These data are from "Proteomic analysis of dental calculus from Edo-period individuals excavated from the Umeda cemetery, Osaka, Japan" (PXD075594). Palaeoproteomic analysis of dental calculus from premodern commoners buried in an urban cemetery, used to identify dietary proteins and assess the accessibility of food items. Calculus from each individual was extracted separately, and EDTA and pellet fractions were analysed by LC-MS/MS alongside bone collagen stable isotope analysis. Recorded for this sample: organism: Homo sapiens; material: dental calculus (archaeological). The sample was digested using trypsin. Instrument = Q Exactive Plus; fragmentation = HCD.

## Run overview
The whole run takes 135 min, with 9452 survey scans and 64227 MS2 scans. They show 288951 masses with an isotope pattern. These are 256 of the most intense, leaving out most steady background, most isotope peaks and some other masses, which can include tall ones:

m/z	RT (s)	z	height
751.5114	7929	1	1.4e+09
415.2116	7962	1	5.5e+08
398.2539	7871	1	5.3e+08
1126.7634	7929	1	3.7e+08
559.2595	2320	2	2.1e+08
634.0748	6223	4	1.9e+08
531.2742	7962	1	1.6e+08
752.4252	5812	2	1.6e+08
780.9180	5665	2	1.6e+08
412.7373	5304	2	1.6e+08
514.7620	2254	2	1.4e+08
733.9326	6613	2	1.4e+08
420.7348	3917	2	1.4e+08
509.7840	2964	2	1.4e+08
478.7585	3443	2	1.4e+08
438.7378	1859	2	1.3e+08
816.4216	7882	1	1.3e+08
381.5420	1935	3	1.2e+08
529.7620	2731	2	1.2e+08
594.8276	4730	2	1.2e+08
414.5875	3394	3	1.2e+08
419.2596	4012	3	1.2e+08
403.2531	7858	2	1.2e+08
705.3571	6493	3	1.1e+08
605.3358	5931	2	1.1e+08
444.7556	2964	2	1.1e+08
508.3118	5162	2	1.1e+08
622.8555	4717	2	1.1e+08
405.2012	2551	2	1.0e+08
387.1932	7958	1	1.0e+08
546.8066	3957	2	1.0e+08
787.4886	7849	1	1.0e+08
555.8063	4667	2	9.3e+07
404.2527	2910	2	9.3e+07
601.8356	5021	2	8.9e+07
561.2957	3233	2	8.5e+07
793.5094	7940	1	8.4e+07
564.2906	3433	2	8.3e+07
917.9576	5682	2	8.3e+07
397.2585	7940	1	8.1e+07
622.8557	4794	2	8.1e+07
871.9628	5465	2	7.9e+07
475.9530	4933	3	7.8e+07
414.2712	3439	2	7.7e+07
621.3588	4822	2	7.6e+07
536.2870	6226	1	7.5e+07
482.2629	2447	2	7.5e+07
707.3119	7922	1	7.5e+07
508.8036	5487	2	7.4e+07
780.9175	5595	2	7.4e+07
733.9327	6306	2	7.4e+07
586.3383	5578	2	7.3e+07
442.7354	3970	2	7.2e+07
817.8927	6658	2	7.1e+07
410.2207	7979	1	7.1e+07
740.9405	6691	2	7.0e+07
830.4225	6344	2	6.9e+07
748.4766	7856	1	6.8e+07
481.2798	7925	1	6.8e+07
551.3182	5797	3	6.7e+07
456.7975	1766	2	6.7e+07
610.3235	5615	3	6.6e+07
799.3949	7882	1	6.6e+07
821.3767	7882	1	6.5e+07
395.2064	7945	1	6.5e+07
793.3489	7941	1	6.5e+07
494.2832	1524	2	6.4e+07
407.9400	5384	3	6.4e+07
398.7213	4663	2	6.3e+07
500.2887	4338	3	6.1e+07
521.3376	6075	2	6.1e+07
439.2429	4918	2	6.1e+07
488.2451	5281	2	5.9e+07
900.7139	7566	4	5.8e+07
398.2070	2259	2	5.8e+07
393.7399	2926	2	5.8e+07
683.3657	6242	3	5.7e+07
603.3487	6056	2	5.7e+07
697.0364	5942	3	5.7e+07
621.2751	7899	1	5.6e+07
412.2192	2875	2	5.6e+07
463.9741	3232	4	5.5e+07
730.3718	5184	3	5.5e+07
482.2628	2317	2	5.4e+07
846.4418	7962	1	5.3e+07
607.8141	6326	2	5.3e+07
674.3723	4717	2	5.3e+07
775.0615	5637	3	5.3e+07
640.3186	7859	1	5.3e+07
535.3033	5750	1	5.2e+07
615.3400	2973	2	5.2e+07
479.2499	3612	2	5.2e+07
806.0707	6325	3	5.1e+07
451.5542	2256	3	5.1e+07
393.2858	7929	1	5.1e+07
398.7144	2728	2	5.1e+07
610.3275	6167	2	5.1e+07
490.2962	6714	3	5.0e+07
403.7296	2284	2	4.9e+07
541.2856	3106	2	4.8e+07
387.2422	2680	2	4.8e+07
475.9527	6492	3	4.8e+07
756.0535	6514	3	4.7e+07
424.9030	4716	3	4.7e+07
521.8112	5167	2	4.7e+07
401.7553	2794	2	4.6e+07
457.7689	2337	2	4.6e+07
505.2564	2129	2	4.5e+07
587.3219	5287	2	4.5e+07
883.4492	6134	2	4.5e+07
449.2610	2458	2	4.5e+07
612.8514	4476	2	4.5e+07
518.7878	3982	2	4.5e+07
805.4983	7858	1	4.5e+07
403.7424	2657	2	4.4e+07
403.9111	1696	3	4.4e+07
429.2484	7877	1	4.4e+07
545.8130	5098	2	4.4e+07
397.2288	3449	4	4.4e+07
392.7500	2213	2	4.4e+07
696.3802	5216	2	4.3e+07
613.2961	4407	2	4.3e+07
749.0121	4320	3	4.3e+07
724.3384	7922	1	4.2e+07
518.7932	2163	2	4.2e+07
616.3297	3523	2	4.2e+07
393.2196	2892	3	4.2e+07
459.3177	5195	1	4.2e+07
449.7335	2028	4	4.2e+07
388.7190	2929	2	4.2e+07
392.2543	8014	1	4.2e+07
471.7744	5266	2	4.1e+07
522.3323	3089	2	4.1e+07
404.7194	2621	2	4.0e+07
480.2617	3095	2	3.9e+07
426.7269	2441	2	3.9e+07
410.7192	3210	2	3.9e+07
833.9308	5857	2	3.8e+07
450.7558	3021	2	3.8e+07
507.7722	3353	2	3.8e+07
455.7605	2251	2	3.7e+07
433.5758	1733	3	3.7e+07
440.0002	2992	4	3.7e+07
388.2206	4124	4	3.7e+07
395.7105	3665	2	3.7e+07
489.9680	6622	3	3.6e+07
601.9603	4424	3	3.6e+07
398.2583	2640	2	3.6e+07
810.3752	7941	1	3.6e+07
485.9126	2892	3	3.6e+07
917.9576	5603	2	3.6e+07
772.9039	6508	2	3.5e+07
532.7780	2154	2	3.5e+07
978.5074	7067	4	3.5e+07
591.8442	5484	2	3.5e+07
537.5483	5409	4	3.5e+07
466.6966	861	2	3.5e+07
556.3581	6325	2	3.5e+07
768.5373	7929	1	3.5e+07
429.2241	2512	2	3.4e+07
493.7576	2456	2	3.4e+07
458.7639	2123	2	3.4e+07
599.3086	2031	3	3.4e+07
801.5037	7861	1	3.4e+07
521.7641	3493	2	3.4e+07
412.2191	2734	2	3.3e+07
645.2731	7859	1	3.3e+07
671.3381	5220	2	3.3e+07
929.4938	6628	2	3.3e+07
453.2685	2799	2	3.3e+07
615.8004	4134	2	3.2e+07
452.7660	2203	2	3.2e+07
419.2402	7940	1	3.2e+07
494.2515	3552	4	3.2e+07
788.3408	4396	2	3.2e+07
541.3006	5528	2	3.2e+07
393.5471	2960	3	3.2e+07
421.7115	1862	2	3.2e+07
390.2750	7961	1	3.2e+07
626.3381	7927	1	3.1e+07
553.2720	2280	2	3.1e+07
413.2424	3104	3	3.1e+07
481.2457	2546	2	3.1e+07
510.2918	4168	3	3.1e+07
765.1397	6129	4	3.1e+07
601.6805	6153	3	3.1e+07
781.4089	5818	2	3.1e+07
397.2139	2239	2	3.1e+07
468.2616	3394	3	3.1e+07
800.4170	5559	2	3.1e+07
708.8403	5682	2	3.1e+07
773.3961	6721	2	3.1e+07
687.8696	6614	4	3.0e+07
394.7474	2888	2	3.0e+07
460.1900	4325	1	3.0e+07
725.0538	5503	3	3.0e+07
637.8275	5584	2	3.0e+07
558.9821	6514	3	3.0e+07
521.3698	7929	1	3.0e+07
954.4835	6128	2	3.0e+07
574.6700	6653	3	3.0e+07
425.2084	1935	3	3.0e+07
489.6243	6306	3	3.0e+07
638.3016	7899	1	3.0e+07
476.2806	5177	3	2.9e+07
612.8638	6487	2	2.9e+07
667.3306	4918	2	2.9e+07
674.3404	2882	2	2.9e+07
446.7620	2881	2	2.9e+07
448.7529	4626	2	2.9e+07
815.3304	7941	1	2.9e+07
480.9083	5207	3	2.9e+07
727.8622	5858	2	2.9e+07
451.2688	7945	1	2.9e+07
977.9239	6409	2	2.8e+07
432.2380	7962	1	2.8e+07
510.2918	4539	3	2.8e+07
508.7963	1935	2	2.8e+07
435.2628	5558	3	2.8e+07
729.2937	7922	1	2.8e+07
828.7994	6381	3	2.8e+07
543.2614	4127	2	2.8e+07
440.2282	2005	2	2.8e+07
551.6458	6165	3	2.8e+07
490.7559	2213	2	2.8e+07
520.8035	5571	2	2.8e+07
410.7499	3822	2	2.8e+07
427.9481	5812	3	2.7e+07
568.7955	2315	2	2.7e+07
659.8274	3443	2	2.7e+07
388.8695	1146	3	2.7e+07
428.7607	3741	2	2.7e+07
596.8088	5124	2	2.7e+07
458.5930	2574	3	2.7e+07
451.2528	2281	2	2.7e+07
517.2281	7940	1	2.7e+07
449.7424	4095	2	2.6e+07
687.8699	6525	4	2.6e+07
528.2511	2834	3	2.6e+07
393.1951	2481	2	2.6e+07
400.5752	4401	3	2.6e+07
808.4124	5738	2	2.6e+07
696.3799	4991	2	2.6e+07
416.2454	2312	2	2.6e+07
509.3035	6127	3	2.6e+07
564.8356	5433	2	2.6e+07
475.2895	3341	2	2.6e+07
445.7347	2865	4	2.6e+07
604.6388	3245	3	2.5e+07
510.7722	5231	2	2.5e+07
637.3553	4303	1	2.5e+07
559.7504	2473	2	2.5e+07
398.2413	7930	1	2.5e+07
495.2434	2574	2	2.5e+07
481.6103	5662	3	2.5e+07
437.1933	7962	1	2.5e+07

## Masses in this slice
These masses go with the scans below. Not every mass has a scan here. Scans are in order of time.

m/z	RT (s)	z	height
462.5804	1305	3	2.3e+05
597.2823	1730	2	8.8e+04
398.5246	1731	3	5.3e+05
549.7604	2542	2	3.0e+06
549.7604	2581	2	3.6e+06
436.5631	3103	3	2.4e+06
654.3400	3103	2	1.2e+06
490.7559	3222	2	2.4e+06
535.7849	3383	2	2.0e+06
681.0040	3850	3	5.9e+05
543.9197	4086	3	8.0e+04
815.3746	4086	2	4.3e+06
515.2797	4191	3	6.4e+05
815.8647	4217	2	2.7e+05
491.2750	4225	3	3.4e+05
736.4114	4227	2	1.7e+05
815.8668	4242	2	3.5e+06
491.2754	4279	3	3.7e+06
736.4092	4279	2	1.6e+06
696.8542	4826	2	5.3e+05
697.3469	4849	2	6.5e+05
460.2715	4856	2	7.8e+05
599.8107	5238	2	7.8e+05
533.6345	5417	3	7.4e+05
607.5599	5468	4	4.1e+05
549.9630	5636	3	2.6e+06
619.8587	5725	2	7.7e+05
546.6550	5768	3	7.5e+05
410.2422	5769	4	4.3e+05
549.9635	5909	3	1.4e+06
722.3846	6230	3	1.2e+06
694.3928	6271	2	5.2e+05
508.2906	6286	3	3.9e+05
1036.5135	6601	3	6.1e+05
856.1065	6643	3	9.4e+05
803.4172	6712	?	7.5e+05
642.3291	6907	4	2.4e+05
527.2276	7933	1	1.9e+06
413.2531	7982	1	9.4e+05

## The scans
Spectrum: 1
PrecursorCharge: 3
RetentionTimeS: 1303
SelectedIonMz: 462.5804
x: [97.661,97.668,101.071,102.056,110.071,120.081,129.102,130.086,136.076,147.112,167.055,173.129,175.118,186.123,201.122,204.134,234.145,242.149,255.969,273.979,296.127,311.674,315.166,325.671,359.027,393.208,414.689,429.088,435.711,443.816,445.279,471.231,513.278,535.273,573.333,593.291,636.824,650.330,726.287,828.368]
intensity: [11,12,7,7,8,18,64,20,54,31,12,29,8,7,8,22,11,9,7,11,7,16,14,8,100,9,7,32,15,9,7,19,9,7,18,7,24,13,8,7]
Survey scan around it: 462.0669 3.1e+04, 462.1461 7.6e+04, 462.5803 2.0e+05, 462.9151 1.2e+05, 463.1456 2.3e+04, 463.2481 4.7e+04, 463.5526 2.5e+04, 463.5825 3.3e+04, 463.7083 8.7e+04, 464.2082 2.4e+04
Fragment annotation: 147.11 = y1, 204.13 = y2, 445.28 = y4, 573.33 = y6, 636.82 = y11++, 513.28 = b4, 650.33 = b5, 325.67 = b5++, 435.71 = b7++, 471.23 = b8++, 129.10 = y1-H2O, 130.09 = y1-NH3, 186.12 = y2-H2O, 315.17 = y3-NH3, 242.15 = int. GAL, 101.07 = immonium Q, 102.06 = immonium E, 110.07 = immonium H, 136.08 = immonium Y
ID: LNERHYGALQGK (0.99)

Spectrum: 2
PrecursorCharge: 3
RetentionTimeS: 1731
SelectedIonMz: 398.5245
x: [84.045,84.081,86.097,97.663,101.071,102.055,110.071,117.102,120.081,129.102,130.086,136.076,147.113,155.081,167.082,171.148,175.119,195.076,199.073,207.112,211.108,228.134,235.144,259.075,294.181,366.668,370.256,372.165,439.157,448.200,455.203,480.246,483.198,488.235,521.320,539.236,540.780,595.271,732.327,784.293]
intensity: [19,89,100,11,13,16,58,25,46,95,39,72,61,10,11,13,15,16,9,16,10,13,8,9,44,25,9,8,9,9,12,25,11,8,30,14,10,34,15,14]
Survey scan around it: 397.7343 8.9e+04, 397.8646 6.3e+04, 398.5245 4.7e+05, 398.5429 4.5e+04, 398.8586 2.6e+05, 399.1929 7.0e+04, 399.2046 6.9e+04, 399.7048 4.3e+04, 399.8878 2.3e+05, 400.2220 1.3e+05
Fragment annotation: 147.11 = y1, 294.18 = y2, 480.25 = y4, 595.27 = y5, 732.33 = y6, 366.67 = y6++, 448.20 = y7++, 228.13 = b2, 129.10 = y1-H2O, 130.09 = y1-NH3, 211.11 = b2-NH3, 372.17 = int. AYH, 439.16 = int. HN[Deamidated]GE, 84.05 = immonium E-H2O, 84.08 = immonium K-NH3, 86.10 = immonium L/I, 102.06 = immonium E, 110.07 = immonium H, 120.08 = immonium F, 136.08 = immonium Y
ID: LNAYHN[Deamidated]GEFK (0.99)

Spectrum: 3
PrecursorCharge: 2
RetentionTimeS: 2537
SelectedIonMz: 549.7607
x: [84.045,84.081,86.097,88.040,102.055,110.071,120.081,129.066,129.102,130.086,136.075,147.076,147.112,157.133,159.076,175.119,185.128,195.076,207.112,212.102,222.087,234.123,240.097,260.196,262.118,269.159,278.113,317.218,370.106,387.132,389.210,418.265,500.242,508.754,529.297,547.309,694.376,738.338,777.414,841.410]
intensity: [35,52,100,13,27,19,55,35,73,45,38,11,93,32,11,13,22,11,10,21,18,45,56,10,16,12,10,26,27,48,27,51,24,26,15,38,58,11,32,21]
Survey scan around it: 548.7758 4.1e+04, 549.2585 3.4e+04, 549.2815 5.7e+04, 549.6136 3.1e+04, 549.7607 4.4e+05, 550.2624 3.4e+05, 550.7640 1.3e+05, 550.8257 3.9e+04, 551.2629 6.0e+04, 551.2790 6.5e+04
Fragment annotation: 147.11 = y1, 260.20 = y2, 317.22 = y3, 418.27 = y4, 547.31 = y5, 694.38 = y6, 841.41 = y7, 129.10 = y1-H2O, 130.09 = y1-NH3, 529.30 = y5-H2O, 777.41 = y7-CH4SO, 240.10 = b2-H2O, 387.13 = b3-H2O, 102.06 = a1, 159.08 = int. TG, 84.05 = immonium E-H2O, 84.08 = immonium K-NH3, 86.10 = immonium L/I, 120.08 = immonium F
ID: EQM[Oxidation]FETGIK (0.99)

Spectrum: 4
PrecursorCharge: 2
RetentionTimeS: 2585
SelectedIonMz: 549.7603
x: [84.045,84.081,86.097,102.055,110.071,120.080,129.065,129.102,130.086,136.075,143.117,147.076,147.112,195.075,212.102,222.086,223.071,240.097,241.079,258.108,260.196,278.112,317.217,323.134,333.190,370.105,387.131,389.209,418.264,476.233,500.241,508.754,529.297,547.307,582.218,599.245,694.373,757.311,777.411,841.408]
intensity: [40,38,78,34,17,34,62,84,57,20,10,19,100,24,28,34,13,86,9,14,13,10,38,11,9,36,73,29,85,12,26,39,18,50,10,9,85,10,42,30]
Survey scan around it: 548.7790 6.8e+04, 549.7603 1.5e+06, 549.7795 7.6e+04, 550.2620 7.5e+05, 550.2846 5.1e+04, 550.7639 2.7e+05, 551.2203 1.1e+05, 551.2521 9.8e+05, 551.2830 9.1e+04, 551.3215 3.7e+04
The same precursor as scan 3. The peaks in common include scan 3's y1, y2, y3, y4, y5, y6 and y7.
Fragment annotation: 147.11 = y1, 260.20 = y2, 317.22 = y3, 418.26 = y4, 547.31 = y5, 694.37 = y6, 841.41 = y7, 258.11 = b2, 129.10 = y1-H2O, 130.09 = y1-NH3, 529.30 = y5-H2O, 777.41 = y7-CH4SO, 476.23 = y8-H2O++, 240.10 = b2-H2O, 241.08 = b2-NH3, 387.13 = b3-H2O, 102.06 = a1, 84.05 = immonium E-H2O, 84.08 = immonium K-NH3, 86.10 = immonium L/I, 120.08 = immonium F
ID: EQM[Oxidation]FETGIK (0.99)

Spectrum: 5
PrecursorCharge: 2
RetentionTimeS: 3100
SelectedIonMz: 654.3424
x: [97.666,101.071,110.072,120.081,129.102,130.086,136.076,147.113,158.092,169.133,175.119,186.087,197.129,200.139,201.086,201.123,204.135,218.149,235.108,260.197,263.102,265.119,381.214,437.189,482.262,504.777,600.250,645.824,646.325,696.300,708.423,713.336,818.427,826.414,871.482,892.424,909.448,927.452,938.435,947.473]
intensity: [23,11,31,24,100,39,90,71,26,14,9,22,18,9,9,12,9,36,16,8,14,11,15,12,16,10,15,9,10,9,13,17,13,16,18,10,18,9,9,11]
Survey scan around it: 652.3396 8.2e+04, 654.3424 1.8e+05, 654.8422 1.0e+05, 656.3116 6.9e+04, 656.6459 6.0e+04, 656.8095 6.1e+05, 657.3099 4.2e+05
Fragment annotation: 147.11 = y1, 218.15 = y2, 381.21 = y3, 482.26 = y4, 708.42 = y6, 871.48 = y7, 504.78 = y8++, 186.09 = b2, 437.19 = b4, 600.25 = b5, 713.34 = b6, 826.41 = b7, 927.45 = b8, 129.10 = y1-H2O, 130.09 = y1-NH3, 200.14 = y2-H2O, 201.12 = y2-NH3, 696.30 = b6-NH3, 909.45 = b8-H2O, 158.09 = a2, 645.82 = prec-NH3++, 235.11 = int. YA, 265.12 = int. TY, 110.07 = immonium H, 136.08 = immonium Y, 646.33 = prec-NH3++ iso1
ID: NANHYLITYAK (0.99)

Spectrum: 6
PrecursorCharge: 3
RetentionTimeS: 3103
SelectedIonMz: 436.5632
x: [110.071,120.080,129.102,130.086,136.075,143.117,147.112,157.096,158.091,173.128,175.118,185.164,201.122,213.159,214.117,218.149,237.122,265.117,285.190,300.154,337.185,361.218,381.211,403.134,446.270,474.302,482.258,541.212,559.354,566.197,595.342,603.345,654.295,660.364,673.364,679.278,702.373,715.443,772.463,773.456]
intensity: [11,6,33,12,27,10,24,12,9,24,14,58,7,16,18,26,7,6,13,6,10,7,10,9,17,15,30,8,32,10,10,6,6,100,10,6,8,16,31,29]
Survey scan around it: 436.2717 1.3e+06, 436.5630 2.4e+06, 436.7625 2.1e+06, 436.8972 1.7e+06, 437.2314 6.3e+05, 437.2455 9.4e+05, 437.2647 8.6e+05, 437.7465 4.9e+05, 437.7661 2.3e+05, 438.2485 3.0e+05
Same neutral mass as scan 5, at another charge and at about the same time. The peaks in common include that scan's y1, y2, y3 and y4.
Fragment annotation: 147.11 = y1, 218.15 = y2, 381.21 = y3, 482.26 = y4, 595.34 = y5, 129.10 = y1-H2O, 130.09 = y1-NH3, 201.12 = y2-NH3, 158.09 = a2, 110.07 = immonium H, 136.08 = immonium Y
ID: NANHYLITYAK (0.99)

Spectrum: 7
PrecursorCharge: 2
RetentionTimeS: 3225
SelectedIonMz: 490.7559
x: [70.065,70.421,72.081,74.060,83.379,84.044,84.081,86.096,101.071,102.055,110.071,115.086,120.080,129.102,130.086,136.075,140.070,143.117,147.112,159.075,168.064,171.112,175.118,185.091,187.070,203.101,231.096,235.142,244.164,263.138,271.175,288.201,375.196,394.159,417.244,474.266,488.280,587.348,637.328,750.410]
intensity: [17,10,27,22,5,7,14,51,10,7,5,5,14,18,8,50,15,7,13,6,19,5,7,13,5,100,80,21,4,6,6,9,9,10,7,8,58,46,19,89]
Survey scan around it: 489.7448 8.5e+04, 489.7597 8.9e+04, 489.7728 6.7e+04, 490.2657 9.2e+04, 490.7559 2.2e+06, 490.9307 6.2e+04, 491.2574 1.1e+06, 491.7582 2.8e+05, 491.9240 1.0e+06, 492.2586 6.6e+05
Fragment annotation: 288.20 = y2, 417.24 = y3, 488.28 = y4, 587.35 = y5, 750.41 = y6, 231.10 = b2, 394.16 = b3, 271.18 = y2-NH3, 74.06 = a1, 203.10 = a2, 143.12 = int. VA-CO, 171.11 = int. VA, 235.14 = int. YV-CO, 263.14 = int. YV, 72.08 = immonium V, 84.04 = immonium E-H2O, 86.10 = immonium L/I, 102.06 = immonium E, 136.08 = immonium Y
ID: TEYVAERL (0.99)

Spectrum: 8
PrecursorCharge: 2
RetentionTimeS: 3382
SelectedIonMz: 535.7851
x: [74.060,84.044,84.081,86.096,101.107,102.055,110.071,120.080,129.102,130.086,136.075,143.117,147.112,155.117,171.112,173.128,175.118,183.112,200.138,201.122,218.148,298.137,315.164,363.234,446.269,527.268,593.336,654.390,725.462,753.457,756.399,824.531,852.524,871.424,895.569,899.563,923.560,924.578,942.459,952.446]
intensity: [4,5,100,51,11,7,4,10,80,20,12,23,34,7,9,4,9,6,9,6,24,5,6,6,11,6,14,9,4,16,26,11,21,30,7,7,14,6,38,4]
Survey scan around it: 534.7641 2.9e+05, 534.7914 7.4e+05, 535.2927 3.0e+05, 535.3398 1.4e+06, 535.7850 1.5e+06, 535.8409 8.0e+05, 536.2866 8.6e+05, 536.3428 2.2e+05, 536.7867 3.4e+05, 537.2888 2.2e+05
Fragment annotation: 175.12 = y1, 446.27 = y4, 593.34 = y5, 756.40 = y6, 871.42 = y7, 942.46 = y8, 200.14 = b2, 315.16 = b3, 183.11 = b2-NH3, 298.14 = b3-NH3, 101.11 = a1, 527.27 = prec-NH3++, 74.06 = immonium T, 84.08 = immonium K-NH3, 86.10 = immonium L/I, 120.08 = immonium F, 136.08 = immonium Y
ID: KADYFGLTR (0.99)

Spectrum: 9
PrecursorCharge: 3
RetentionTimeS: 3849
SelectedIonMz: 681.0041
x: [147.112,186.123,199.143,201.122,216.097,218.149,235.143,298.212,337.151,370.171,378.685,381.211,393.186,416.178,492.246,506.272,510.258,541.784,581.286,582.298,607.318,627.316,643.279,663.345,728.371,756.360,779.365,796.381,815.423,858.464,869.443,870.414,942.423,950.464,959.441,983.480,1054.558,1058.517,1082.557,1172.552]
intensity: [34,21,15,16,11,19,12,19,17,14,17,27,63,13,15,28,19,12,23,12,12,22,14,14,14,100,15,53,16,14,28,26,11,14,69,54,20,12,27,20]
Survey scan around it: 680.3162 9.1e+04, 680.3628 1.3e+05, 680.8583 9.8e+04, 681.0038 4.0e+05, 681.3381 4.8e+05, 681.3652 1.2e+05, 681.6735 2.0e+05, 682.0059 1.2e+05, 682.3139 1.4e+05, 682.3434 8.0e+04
Fragment annotation: 147.11 = y1, 218.15 = y2, 381.21 = y3, 510.26 = y4, 581.29 = y5, 796.38 = y7, 959.44 = y8, 1058.52 = y9, 1172.55 = y10, 627.32 = b5, 756.36 = b6, 378.69 = b6++, 869.44 = b7, 983.48 = b8, 492.25 = b8++, 1082.56 = b9, 541.78 = b9++, 942.42 = y8-NH3, 370.17 = b6-NH3++, 201.12 = a2, 1054.56 = a9, 216.10 = int. NT, 416.18 = int. NTAE
ID: IDRNQEINVYNTAEYAK (0.99)

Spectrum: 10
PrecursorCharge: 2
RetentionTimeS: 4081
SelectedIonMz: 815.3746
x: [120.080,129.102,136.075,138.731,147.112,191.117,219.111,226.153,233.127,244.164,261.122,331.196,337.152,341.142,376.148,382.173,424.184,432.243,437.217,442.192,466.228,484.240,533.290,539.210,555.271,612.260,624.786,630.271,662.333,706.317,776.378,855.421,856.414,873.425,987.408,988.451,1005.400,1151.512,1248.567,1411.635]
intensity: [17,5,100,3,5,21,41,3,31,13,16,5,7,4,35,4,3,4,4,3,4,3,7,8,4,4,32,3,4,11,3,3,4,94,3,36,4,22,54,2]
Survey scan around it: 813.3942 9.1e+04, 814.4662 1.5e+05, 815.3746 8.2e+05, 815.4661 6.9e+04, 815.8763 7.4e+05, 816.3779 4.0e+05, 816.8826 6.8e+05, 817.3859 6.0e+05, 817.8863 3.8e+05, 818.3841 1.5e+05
Fragment annotation: 147.11 = y1, 244.16 = y2, 331.20 = y3, 432.24 = y4, 533.29 = y5, 662.33 = y6, 776.38 = y7, 873.43 = y8, 437.22 = y8++, 988.45 = y9, 1151.51 = y10, 1248.57 = y11, 624.79 = y11++, 1411.64 = y12, 706.32 = y12++, 219.11 = b2, 382.17 = b3, 129.10 = y1-H2O, 226.15 = y2-H2O, 855.42 = y8-H2O, 191.12 = a2, 233.13 = int. YP-CO, 261.12 = int. YP, 341.14 = int. PNE, 376.15 = int. PYD, 424.18 = int. YPY, 442.19 = int. PNET, 539.21 = int. YPYD, 630.27 = int. PNETTS, 120.08 = immonium F, 136.08 = immonium Y
ID: FAYPYDPNETTSPK (0.99)

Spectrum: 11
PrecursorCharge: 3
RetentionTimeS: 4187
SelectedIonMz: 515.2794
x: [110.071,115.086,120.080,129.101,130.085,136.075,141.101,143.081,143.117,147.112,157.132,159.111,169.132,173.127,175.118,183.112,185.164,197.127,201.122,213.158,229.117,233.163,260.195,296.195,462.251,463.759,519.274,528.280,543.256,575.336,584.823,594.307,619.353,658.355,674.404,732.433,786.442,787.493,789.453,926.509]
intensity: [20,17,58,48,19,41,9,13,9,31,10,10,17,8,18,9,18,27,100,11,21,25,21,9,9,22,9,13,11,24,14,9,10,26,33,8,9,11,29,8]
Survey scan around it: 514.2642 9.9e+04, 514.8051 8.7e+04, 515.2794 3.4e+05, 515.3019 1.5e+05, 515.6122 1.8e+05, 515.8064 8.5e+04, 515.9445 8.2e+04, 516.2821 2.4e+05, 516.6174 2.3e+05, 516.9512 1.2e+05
Fragment annotation: 147.11 = y1, 619.35 = y5, 732.43 = y6, 789.45 = y7, 926.51 = y8, 463.76 = y8++, 528.28 = y9++, 584.82 = y10++, 658.36 = y11++, 229.12 = b2, 129.10 = y1-H2O, 130.09 = y1-NH3, 519.27 = y9-H2O++, 201.12 = a2, 110.07 = immonium H, 120.08 = immonium F
ID: DLFIQ[Deamidated]HGLTTNRK (0.99)

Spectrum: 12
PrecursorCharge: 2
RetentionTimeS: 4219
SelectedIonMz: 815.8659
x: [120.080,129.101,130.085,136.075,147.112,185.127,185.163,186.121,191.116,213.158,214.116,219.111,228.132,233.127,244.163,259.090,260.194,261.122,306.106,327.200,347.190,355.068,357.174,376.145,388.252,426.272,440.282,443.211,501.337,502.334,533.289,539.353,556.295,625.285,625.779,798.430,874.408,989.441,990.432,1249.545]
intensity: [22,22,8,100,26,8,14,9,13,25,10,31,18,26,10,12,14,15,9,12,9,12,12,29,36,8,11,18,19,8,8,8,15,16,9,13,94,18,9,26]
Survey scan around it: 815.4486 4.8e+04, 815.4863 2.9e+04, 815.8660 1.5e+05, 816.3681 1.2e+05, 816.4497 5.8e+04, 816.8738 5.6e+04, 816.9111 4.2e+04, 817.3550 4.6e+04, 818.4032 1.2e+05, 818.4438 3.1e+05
Compared with scan 10, this peptide measures about 0.98 Da heavier. Recurring here: that scan's b2, y1, y2 and y5. Shifted by that mass, divided by the ion's charge: scan 10's y8 to 874.41, y9 to 989.44, y11 to 1249.55, y11++ to 625.29.
Fragment annotation: 147.11 = y1, 244.16 = y2, 533.29 = y5, 874.41 = y8, 989.44 = y9, 1249.55 = y11, 625.29 = y11++, 219.11 = b2, 129.10 = y1-H2O, 130.09 = y1-NH3, 191.12 = a2, 233.13 = int. YP-CO, 261.12 = int. YP, 376.15 = int. PYD, 120.08 = immonium F, 136.08 = immonium Y
ID: FAYPYDPN[Deamidated]ETTSPK (0.95)

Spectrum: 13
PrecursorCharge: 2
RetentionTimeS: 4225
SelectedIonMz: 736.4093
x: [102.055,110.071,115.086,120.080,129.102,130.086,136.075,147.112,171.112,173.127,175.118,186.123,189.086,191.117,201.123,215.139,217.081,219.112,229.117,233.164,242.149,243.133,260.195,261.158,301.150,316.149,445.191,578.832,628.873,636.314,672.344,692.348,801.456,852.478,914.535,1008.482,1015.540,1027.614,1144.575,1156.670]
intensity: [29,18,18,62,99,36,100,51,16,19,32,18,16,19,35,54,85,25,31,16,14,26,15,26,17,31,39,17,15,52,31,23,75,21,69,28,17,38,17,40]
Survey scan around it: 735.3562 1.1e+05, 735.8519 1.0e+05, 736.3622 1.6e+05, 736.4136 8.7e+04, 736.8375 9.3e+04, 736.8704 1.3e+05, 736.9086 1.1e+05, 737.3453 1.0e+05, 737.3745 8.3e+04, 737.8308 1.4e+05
Fragment annotation: 147.11 = y1, 801.46 = y7, 914.54 = y8, 1027.61 = y9, 1156.67 = y10, 578.83 = y10++, 217.08 = b2, 316.15 = b3, 445.19 = b4, 129.10 = y1-H2O, 130.09 = y1-NH3, 189.09 = a2, 102.06 = immonium E
ID: SEVEILGIREAQK (0.99)

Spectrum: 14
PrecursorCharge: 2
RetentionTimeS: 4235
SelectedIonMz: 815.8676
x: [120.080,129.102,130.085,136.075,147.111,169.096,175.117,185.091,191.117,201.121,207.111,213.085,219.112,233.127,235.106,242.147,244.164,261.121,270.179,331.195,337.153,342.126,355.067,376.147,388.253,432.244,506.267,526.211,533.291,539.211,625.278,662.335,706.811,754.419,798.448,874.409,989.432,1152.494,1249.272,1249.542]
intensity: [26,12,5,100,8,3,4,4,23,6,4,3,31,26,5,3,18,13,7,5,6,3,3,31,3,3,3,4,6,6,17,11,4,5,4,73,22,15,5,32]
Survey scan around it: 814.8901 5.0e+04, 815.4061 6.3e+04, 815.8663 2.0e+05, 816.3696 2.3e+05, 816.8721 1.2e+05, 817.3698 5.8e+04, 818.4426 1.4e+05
The same precursor as scan 12 and at about the same time. Recurring here: scan 12's b2, y1, y2, y5, y8, y9, y11 and y11++.
Fragment annotation: 147.11 = y1, 244.16 = y2, 331.20 = y3, 432.24 = y4, 533.29 = y5, 662.34 = y6, 874.41 = y8, 989.43 = y9, 1152.49 = y10, 1249.54 = y11, 625.28 = y11++, 706.81 = y12++, 219.11 = b2, 129.10 = y1-H2O, 130.09 = y1-NH3, 191.12 = a2, 185.09 = int. SP, 207.11 = int. AY-CO, 213.09 = int. DP, 233.13 = int. YP-CO, 235.11 = int. AY, 261.12 = int. YP, 342.13 = int. PN[Deamidated]E, 376.15 = int. PYD, 539.21 = int. YPYD, 120.08 = immonium F, 136.08 = immonium Y
ID: FAYPYDPN[Deamidated]ETTSPK (0.98)

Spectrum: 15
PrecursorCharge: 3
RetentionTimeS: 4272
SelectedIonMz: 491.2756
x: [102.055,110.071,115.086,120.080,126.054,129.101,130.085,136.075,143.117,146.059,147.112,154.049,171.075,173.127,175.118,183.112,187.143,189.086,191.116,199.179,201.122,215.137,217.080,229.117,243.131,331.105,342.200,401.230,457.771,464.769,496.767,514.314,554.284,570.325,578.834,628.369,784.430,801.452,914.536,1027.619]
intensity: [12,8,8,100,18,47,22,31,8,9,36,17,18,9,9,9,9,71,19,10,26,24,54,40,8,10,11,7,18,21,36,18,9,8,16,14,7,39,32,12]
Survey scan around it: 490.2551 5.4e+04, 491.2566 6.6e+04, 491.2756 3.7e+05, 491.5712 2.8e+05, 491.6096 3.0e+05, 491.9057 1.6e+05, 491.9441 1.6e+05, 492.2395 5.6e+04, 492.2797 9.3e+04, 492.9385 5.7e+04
The same neutral mass as scan 13, at another charge. Shared peaks include that scan's b2, y1, y7, y8, y9 and y10++.
Fragment annotation: 147.11 = y1, 801.45 = y7, 401.23 = y7++, 914.54 = y8, 457.77 = y8++, 1027.62 = y9, 514.31 = y9++, 578.83 = y10++, 628.37 = y11++, 217.08 = b2, 129.10 = y1-H2O, 130.09 = y1-NH3, 784.43 = y7-NH3, 570.33 = y10-NH3++, 189.09 = a2, 201.12 = int. EV-CO, 215.14 = int. EI-CO, 229.12 = int. EV, 243.13 = int. EI, 342.20 = int. VEI, 102.06 = immonium E
ID: SEVEILGIREAQK (0.99)

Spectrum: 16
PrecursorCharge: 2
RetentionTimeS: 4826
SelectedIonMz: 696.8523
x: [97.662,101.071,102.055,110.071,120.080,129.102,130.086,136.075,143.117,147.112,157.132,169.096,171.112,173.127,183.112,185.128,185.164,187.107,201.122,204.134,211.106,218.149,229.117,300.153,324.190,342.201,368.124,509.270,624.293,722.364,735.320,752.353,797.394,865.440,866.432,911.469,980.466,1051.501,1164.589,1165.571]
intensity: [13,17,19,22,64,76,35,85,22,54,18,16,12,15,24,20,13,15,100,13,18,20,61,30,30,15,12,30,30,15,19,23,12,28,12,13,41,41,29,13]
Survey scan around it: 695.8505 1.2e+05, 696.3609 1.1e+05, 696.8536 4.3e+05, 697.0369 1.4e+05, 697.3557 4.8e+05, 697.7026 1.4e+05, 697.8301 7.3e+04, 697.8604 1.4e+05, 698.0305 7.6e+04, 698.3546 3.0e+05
Fragment annotation: 147.11 = y1, 218.15 = y2, 509.27 = y5, 624.29 = y6, 752.35 = y7, 865.44 = y8, 980.47 = y9, 1051.50 = y10, 1164.59 = y11, 229.12 = b2, 342.20 = b3, 129.10 = y1-H2O, 130.09 = y1-NH3, 211.11 = b2-H2O, 324.19 = b3-H2O, 102.06 = a1, 201.12 = a2, 157.13 = int. LA-CO, 185.13 = int. LA, 300.15 = int. LAD, 101.07 = immonium Q, 120.08 = immonium F
ID: EVLADIQDGSFAK (0.99)

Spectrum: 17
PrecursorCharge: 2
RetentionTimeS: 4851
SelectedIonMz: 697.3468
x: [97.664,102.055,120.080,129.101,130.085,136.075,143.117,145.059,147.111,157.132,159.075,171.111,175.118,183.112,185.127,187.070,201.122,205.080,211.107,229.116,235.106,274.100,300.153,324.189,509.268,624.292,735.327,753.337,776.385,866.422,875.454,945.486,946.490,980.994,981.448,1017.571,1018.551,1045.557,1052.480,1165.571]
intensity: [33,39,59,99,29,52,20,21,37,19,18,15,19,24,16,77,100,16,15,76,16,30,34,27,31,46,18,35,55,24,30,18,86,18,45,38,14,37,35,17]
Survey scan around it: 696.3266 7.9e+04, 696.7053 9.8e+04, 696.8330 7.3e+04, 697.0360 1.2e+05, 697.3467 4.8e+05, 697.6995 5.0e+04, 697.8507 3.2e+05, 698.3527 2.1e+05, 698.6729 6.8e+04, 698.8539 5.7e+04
Relative to scan 16, this peptide measures about 0.99 Da heavier. The peaks in common include that scan's b2, y1, y5 and y6. Moved by the same mass: scan 16's y7 to 753.34, y8 to 866.42, y9 to 981.45, y10 to 1052.48, y11 to 1165.57.
Fragment annotation: 147.11 = y1, 509.27 = y5, 624.29 = y6, 753.34 = y7, 866.42 = y8, 981.45 = y9, 1052.48 = y10, 1165.57 = y11, 229.12 = b2, 129.10 = y1-H2O, 130.09 = y1-NH3, 735.33 = y7-H2O, 211.11 = b2-H2O, 324.19 = b3-H2O, 102.06 = a1, 201.12 = a2, 145.06 = int. GS, 157.13 = int. LA-CO, 159.08 = int. AD-CO, 185.13 = int. LA, 187.07 = int. AD, 235.11 = int. SF, 300.15 = int. LAD, 120.08 = immonium F
ID: EVLADIQ[Deamidated]DGSFAK (0.99)

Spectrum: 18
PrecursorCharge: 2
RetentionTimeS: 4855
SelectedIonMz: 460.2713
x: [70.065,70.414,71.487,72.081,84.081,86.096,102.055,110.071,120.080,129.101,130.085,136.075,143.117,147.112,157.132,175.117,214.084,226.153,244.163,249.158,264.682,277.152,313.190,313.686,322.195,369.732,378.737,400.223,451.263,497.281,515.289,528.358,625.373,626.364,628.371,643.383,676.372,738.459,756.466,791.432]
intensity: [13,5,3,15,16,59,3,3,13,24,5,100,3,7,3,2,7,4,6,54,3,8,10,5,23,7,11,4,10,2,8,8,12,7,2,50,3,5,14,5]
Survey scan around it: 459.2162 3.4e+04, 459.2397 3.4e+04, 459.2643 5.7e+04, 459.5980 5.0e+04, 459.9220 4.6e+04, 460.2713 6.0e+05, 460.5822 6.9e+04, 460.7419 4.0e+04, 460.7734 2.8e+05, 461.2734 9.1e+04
Fragment annotation: 147.11 = y1, 244.16 = y2, 528.36 = y4, 264.68 = y4++, 643.38 = y5, 322.20 = y5++, 756.47 = y6, 378.74 = y6++, 277.15 = b2, 676.37 = b5, 129.10 = y1-H2O, 130.09 = y1-NH3, 226.15 = y2-H2O, 625.37 = y5-H2O, 313.19 = y5-H2O++, 738.46 = y6-H2O, 369.73 = y6-H2O++, 249.16 = a2, 451.26 = prec-H2O++, 497.28 = int. DRKP, 70.07 = immonium P, 84.08 = immonium K-NH3, 86.10 = immonium L/I, 136.08 = immonium Y
ID: YLDRKPK (0.98)

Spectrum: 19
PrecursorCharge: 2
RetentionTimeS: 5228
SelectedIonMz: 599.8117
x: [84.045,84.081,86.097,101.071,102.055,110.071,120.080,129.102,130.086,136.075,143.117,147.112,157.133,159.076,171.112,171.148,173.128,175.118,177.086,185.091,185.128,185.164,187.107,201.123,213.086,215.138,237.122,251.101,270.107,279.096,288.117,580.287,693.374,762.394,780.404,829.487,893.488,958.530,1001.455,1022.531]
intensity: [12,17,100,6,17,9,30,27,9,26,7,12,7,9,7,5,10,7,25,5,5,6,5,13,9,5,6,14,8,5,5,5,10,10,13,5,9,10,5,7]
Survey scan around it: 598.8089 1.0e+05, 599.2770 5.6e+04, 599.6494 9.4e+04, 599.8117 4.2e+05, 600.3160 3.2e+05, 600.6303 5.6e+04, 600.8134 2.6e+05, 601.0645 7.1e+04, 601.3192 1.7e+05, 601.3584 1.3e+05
Fragment annotation: -
ID: not identified

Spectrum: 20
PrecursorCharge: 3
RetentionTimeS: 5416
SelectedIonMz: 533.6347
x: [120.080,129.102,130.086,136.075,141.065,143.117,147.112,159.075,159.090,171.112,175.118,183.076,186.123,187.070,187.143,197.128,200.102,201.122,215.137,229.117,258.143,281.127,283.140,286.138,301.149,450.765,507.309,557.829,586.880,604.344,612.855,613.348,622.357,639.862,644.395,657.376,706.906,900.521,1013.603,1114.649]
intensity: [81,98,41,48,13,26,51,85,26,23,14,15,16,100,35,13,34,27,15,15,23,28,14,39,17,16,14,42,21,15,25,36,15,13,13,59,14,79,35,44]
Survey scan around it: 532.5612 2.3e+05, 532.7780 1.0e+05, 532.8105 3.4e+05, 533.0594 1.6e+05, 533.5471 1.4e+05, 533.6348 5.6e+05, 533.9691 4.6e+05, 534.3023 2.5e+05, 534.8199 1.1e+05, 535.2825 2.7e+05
Fragment annotation: 147.11 = y1, 900.52 = y8, 450.77 = y8++, 1013.60 = y9, 507.31 = y9++, 1114.65 = y10, 557.83 = y10++, 657.38 = y12++, 706.91 = y13++, 187.07 = b2, 286.14 = b3, 129.10 = y1-H2O, 130.09 = y1-NH3, 612.86 = y11-H2O++, 613.35 = y11-NH3++, 159.08 = a2, 258.14 = a3, 143.12 = int. AV-CO, 171.11 = int. AV, 187.14 = int. TI-CO, 197.13 = int. TI-H2O, 200.10 = int. AQ, 215.14 = int. TI, 283.14 = int. AQT-H2O, 301.15 = int. AQT
ID: DAVAQTIGNLRLAEK (0.90)

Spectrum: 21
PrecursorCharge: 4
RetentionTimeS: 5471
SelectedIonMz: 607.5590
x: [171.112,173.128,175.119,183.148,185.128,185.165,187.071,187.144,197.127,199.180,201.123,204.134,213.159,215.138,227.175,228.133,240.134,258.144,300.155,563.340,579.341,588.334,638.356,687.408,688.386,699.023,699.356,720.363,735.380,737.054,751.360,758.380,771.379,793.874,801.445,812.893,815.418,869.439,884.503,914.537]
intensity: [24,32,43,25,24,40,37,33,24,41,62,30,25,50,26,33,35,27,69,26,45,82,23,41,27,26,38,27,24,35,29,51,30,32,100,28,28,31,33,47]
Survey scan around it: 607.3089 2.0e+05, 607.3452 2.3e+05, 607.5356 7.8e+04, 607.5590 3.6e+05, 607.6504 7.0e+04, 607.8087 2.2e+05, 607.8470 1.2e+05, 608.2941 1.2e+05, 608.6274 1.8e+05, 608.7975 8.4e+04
Fragment annotation: -
ID: no reliable match

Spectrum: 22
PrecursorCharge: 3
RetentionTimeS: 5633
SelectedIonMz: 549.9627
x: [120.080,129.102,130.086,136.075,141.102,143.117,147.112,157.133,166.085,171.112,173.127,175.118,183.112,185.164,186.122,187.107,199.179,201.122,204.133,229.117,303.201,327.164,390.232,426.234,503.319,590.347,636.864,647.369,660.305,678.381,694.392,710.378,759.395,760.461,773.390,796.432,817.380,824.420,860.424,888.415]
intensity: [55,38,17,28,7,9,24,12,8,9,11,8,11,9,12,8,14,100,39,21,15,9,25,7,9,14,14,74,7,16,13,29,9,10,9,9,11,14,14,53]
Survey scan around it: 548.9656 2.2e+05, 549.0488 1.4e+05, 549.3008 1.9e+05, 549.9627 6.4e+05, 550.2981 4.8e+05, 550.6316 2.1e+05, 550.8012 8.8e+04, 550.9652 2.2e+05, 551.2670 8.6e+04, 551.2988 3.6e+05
Fragment annotation: 147.11 = y1, 204.13 = y2, 303.20 = y3, 390.23 = y4, 503.32 = y5, 590.35 = y6, 647.37 = y7, 636.86 = y13++, 710.38 = y14++, 229.12 = b2, 817.38 = b7, 888.42 = b8, 129.10 = y1-H2O, 130.09 = y1-NH3, 186.12 = y2-H2O, 187.11 = y2-NH3, 678.38 = y14-CH4SO++, 824.42 = b8-CH4SO, 201.12 = a2, 860.42 = a8, 143.12 = int. LG-CO, 171.11 = int. LG
ID: DLM[Oxidation]DRLGAIGSLSVGK (0.99)

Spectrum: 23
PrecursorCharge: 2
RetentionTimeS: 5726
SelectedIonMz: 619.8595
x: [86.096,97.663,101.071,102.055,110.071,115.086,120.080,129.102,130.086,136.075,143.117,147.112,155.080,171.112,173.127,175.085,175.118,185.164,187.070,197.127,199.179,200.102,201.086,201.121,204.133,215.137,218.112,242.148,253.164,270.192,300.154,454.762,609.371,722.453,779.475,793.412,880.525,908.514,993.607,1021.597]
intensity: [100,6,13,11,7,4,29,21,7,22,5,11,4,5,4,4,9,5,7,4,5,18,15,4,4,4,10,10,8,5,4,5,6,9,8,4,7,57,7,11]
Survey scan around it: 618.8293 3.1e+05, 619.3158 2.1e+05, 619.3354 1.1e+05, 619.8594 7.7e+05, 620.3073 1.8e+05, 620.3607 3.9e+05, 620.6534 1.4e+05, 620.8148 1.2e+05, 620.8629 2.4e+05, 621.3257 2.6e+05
Fragment annotation: 218.11 = y2, 270.19 = b2, 609.37 = b5, 722.45 = b6, 779.48 = b7, 908.51 = b8, 454.76 = b8++, 1021.60 = b9, 200.10 = y2-H2O, 201.09 = y2-NH3, 253.16 = b2-NH3, 880.53 = a8, 993.61 = a9, 143.12 = int. LG-CO, 171.11 = int. LG, 187.07 = int. GE, 242.15 = int. IQ, 300.15 = int. LGE, 86.10 = immonium L/I, 101.07 = immonium Q, 102.06 = immonium E
ID: LRPELLGEIQA (0.99)

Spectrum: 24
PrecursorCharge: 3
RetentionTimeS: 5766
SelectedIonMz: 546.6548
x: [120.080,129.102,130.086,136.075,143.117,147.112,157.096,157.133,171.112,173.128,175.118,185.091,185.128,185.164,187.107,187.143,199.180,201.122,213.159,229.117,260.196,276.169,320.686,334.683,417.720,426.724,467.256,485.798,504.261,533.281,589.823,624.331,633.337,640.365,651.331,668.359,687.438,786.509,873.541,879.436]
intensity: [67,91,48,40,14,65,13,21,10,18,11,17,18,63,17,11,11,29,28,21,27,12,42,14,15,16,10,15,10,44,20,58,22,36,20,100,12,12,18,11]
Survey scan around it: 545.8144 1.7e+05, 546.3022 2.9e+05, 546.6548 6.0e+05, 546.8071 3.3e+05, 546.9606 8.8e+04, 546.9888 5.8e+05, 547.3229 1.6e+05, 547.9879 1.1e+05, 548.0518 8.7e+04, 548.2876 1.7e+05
Fragment annotation: 147.11 = y1, 260.20 = y2, 187.14 = y3++, 687.44 = y6, 786.51 = y7, 873.54 = y8, 485.80 = y9++, 668.36 = b6, 334.68 = b6++, 426.72 = b8++, 533.28 = b10++, 589.82 = b11++, 633.34 = b12++, 129.10 = y1-H2O, 130.09 = y1-NH3, 651.33 = b6-NH3, 417.72 = b8-H2O++, 467.26 = b9-H2O++, 624.33 = b12-H2O++, 640.37 = a6, 143.12 = int. GI-CO, 157.10 = int. PS-CO, 171.11 = int. GI, 173.13 = int. LS-CO, 185.09 = int. PS, 187.11 = int. SV, 201.12 = int. LS, 120.08 = immonium F
ID: GGIRFHPSVNLSILK (0.99)

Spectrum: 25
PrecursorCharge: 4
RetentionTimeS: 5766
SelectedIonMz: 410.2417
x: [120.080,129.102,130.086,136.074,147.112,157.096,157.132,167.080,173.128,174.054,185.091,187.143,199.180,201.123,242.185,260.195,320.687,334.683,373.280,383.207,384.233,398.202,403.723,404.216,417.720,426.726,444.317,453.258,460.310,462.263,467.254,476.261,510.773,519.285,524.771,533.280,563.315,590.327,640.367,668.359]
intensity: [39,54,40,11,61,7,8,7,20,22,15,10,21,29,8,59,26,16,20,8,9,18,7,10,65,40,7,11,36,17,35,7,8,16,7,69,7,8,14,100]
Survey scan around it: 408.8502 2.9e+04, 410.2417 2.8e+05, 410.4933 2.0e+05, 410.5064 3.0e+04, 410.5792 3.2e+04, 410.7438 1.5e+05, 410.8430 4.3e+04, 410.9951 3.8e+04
The same neutral mass as scan 24, in a different charge state and at about the same time. Shared peaks include that scan's b6, b6++, b8++, b10++, y1, y2 and y3++.
Fragment annotation: 147.11 = y1, 260.20 = y2, 373.28 = y3, 187.14 = y3++, 460.31 = y4, 384.23 = b4, 668.36 = b6, 334.68 = b6++, 383.21 = b7++, 426.73 = b8++, 476.26 = b9++, 533.28 = b10++, 129.10 = y1-H2O, 130.09 = y1-NH3, 242.19 = y2-H2O, 417.72 = b8-H2O++, 467.25 = b9-H2O++, 524.77 = b10-NH3++, 640.37 = a6, 157.10 = int. PS-CO, 167.08 = int. PS-H2O, 173.13 = int. LS-CO, 185.09 = int. PS, 201.12 = int. LS, 398.20 = int. PSVN, 120.08 = immonium F
ID: GGIRFHPSVNLSILK (0.99)

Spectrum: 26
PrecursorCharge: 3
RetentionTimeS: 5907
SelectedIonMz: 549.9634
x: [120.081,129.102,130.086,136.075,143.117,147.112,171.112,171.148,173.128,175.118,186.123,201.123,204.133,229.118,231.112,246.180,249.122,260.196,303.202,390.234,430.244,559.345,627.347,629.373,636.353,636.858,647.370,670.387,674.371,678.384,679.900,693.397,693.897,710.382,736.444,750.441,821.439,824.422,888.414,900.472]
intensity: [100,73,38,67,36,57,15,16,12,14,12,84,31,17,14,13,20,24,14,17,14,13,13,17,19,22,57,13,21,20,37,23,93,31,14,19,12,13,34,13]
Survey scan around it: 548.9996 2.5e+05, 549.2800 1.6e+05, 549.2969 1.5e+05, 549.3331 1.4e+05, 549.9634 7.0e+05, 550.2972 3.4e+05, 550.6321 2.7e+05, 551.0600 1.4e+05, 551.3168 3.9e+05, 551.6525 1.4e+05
Same precursor as scan 22, but 5 min later. Shared peaks include that scan's b2, b8, y1, y2, y3, y4, y7 and y14++.
Fragment annotation: 147.11 = y1, 204.13 = y2, 303.20 = y3, 390.23 = y4, 647.37 = y7, 710.38 = y14++, 229.12 = b2, 888.41 = b8, 129.10 = y1-H2O, 130.09 = y1-NH3, 186.12 = y2-H2O, 678.38 = y14-CH4SO++, 824.42 = b8-CH4SO, 201.12 = a2
ID: DLM[Oxidation]DRLGAIGSLSVGK (0.99)

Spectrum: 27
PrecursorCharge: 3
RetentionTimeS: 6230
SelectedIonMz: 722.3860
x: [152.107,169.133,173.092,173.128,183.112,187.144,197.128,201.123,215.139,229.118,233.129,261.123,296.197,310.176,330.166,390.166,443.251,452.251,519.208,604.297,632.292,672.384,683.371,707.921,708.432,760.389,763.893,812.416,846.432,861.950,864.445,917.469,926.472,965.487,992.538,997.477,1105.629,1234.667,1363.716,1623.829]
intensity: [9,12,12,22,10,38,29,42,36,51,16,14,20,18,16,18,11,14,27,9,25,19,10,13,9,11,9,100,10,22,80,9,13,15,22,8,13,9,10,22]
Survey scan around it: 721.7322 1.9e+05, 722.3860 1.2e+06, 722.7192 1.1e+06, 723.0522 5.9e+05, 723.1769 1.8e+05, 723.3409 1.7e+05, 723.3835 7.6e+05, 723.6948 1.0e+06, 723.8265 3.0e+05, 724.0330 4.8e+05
Fragment annotation: 310.18 = y2, 452.25 = y4, 864.45 = y8, 992.54 = y9, 1105.63 = y10, 1234.67 = y11, 1363.72 = y12, 763.89 = y13++, 1623.83 = y14, 812.42 = y14++, 861.95 = y15++, 926.47 = y16++, 215.14 = b2, 443.25 = b4, 846.43 = y8-H2O, 917.47 = y16-H2O++, 197.13 = b2-H2O, 296.20 = b3-H2O, 187.14 = a2, 173.13 = int. TV-CO, 183.11 = int. TV-H2O, 201.12 = int. TV, 229.12 = int. VE, 233.13 = int. PY-CO, 261.12 = int. PY, 330.17 = int. TVE, 390.17 = int. PYE, 519.21 = int. PYEE, 632.29 = int. PYEEL, 760.39 = int. PYEELK
ID: LTVEVPYEELKPSLDAAYK (0.99)

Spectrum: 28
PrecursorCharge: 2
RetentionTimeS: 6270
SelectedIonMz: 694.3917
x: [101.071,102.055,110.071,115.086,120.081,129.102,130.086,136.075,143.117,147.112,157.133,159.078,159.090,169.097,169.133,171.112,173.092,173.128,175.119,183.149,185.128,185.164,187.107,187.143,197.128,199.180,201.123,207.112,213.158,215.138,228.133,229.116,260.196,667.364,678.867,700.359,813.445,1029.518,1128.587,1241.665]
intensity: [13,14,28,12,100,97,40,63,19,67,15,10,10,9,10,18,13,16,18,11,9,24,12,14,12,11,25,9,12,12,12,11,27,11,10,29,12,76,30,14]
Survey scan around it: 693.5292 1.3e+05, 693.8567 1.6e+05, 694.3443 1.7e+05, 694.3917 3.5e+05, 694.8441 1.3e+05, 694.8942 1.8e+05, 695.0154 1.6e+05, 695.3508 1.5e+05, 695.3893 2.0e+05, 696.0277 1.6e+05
Fragment annotation: 147.11 = y1, 260.20 = y2, 700.36 = b6, 813.45 = b7, 1029.52 = b9, 1128.59 = b10, 1241.67 = b11, 129.10 = y1-H2O, 130.09 = y1-NH3, 102.06 = immonium E
ID: RVSLEN[Deamidated]LTDVLK (0.80)

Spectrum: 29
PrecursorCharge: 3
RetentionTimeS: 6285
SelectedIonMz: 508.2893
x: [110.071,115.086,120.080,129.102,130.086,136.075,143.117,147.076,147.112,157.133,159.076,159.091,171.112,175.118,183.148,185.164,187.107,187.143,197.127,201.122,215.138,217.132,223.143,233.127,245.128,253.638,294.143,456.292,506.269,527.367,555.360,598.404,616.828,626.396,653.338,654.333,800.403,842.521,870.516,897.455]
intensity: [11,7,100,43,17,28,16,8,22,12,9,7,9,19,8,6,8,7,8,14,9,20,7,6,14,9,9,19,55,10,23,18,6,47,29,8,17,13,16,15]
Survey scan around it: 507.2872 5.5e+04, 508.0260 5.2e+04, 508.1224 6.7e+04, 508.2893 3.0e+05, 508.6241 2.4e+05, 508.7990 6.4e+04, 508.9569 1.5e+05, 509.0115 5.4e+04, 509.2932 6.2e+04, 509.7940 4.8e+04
Fragment annotation: 175.12 = y1, 506.27 = y4, 253.64 = y4++, 653.34 = y5, 800.40 = y6, 897.46 = y7, 456.29 = b4, 555.36 = b5, 626.40 = b6, 870.52 = b8, 245.13 = y4-NH3++, 527.37 = a5, 598.40 = a6, 842.52 = a8, 143.12 = int. VA-CO, 171.11 = int. VA, 187.11 = int. SV, 201.12 = int. IS, 120.08 = immonium F, 136.08 = immonium Y
ID: RISVVAPFFPYAR (0.99)

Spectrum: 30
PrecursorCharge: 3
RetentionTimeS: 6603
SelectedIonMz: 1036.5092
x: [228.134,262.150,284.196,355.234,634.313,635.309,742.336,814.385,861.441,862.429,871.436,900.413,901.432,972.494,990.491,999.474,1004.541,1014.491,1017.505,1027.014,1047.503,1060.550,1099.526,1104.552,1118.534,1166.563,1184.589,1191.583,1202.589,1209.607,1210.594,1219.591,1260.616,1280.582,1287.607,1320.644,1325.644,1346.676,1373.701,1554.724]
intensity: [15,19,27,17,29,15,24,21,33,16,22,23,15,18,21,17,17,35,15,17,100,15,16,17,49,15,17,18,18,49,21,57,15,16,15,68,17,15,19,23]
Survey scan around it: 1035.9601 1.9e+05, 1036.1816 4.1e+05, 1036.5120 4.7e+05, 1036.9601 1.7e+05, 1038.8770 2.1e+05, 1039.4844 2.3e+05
Fragment annotation: 634.31 = y5, 1209.61 = y22++, 1287.61 = b25++
ID: VC[Carbamidomethyl]ATTGVVLSAHTSLC[Carbamidomethyl]AAPIYENGTEEQK with an M+1 precursor (0.25) or VMKHTTDLDASKITQGQFDEHYVLSSR with an M+1 precursor (0.15)
More than one sequence is compatible with the scan.

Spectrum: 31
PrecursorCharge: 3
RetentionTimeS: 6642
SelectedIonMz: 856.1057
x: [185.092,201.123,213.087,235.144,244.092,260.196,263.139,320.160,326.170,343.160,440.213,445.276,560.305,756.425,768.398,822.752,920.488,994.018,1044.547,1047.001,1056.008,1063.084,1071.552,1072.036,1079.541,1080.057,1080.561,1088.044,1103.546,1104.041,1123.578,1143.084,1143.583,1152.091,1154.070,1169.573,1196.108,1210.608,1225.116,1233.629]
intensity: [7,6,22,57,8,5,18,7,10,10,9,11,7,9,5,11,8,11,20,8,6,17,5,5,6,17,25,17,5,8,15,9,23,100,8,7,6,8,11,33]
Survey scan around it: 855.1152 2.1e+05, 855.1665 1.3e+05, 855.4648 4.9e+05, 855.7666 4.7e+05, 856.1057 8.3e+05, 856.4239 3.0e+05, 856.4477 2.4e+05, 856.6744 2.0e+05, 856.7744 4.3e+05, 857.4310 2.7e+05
Fragment annotation: 260.20 = y2, 920.49 = y15++, 994.02 = y16++, 1044.55 = y17++, 1080.06 = y18++, 1123.58 = y19++, 1152.09 = y20++, 768.40 = y20+++, 1233.63 = y21++, 822.75 = y21+++, 263.14 = b2, 320.16 = b3, 1071.55 = y18-NH3++, 1143.08 = y20-H2O++, 1143.58 = y20-NH3++, 1225.12 = y21-NH3++, 235.14 = a2, 1080.56 = y18++ iso1
ID: VYGSATFNYNREEITRLFSGLK with an M+1 precursor (0.90)

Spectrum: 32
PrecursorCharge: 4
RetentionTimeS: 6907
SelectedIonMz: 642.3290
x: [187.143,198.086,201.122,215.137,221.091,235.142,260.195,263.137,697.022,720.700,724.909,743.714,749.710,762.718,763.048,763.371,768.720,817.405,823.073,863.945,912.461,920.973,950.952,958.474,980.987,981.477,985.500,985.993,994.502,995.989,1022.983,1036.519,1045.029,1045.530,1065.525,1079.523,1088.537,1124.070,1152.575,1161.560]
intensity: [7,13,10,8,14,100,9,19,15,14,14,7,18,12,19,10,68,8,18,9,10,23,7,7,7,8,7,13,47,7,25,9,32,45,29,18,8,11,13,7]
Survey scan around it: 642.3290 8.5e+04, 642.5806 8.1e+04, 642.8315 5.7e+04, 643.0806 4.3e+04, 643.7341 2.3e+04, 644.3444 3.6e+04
Fragment annotation: 260.20 = y2, 724.91 = y12++, 863.95 = y14++, 920.97 = y15++, 994.50 = y16++, 1045.03 = y17++, 697.02 = y17+++, 720.70 = y18+++, 1124.07 = y19++, 749.71 = y19+++, 1152.58 = y20++, 768.72 = y20+++, 823.07 = y21+++, 263.14 = b2, 912.46 = y15-NH3++, 985.50 = y16-H2O++, 985.99 = y16-NH3++, 1036.52 = y17-NH3++, 235.14 = a2, 187.14 = int. IT-CO, 215.14 = int. IT, 221.09 = int. YG, 1045.53 = y17++ iso1
ID: VYGSATFNYN[Deamidated]REEITRLFSGLK (0.80) or VYGSATFN[Deamidated]YNREEITRLFSGLK (0.10)
The site of the modification is ambiguous.

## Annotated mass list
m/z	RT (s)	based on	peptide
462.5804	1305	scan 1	LNERHYGALQGK
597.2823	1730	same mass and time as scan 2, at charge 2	LNAYHN[Deamidated]GEFK
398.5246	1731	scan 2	LNAYHN[Deamidated]GEFK
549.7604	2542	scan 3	EQM[Oxidation]FETGIK
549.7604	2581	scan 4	EQM[Oxidation]FETGIK
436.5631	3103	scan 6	NANHYLITYAK
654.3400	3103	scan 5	NANHYLITYAK
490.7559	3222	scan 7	TEYVAERL
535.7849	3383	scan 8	KADYFGLTR
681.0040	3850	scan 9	IDRNQEINVYNTAEYAK
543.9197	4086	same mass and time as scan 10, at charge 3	FAYPYDPNETTSPK
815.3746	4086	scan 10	FAYPYDPNETTSPK
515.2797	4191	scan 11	DLFIQ[Deamidated]HGLTTNRK
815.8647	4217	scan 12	FAYPYDPN[Deamidated]ETTSPK
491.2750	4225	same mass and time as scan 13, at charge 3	SEVEILGIREAQK
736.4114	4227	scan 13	SEVEILGIREAQK
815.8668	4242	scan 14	FAYPYDPN[Deamidated]ETTSPK
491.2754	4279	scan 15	SEVEILGIREAQK
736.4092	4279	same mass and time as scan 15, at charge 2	SEVEILGIREAQK
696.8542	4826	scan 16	EVLADIQDGSFAK
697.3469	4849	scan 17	EVLADIQ[Deamidated]DGSFAK
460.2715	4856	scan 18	YLDRKPK
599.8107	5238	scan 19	unknown
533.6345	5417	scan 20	DAVAQTIGNLRLAEK
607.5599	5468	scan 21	unknown
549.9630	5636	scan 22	DLM[Oxidation]DRLGAIGSLSVGK
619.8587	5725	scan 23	LRPELLGEIQA
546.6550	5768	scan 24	GGIRFHPSVNLSILK
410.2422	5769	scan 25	GGIRFHPSVNLSILK
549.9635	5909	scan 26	DLM[Oxidation]DRLGAIGSLSVGK
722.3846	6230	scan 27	LTVEVPYEELKPSLDAAYK
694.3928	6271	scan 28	RVSLEN[Deamidated]LTDVLK (uncertain)
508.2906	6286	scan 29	RISVVAPFFPYAR
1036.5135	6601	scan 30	VC[Carbamidomethyl]ATTGVVLSAHTSLC[Carbamidomethyl]AAPIYENGTEEQK with an M+1 precursor (only a guess)
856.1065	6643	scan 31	VYGSATFNYNREEITRLFSGLK with an M+1 precursor
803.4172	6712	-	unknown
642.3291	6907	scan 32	VYGSATFNYN[Deamidated]REEITRLFSGLK (site uncertain)
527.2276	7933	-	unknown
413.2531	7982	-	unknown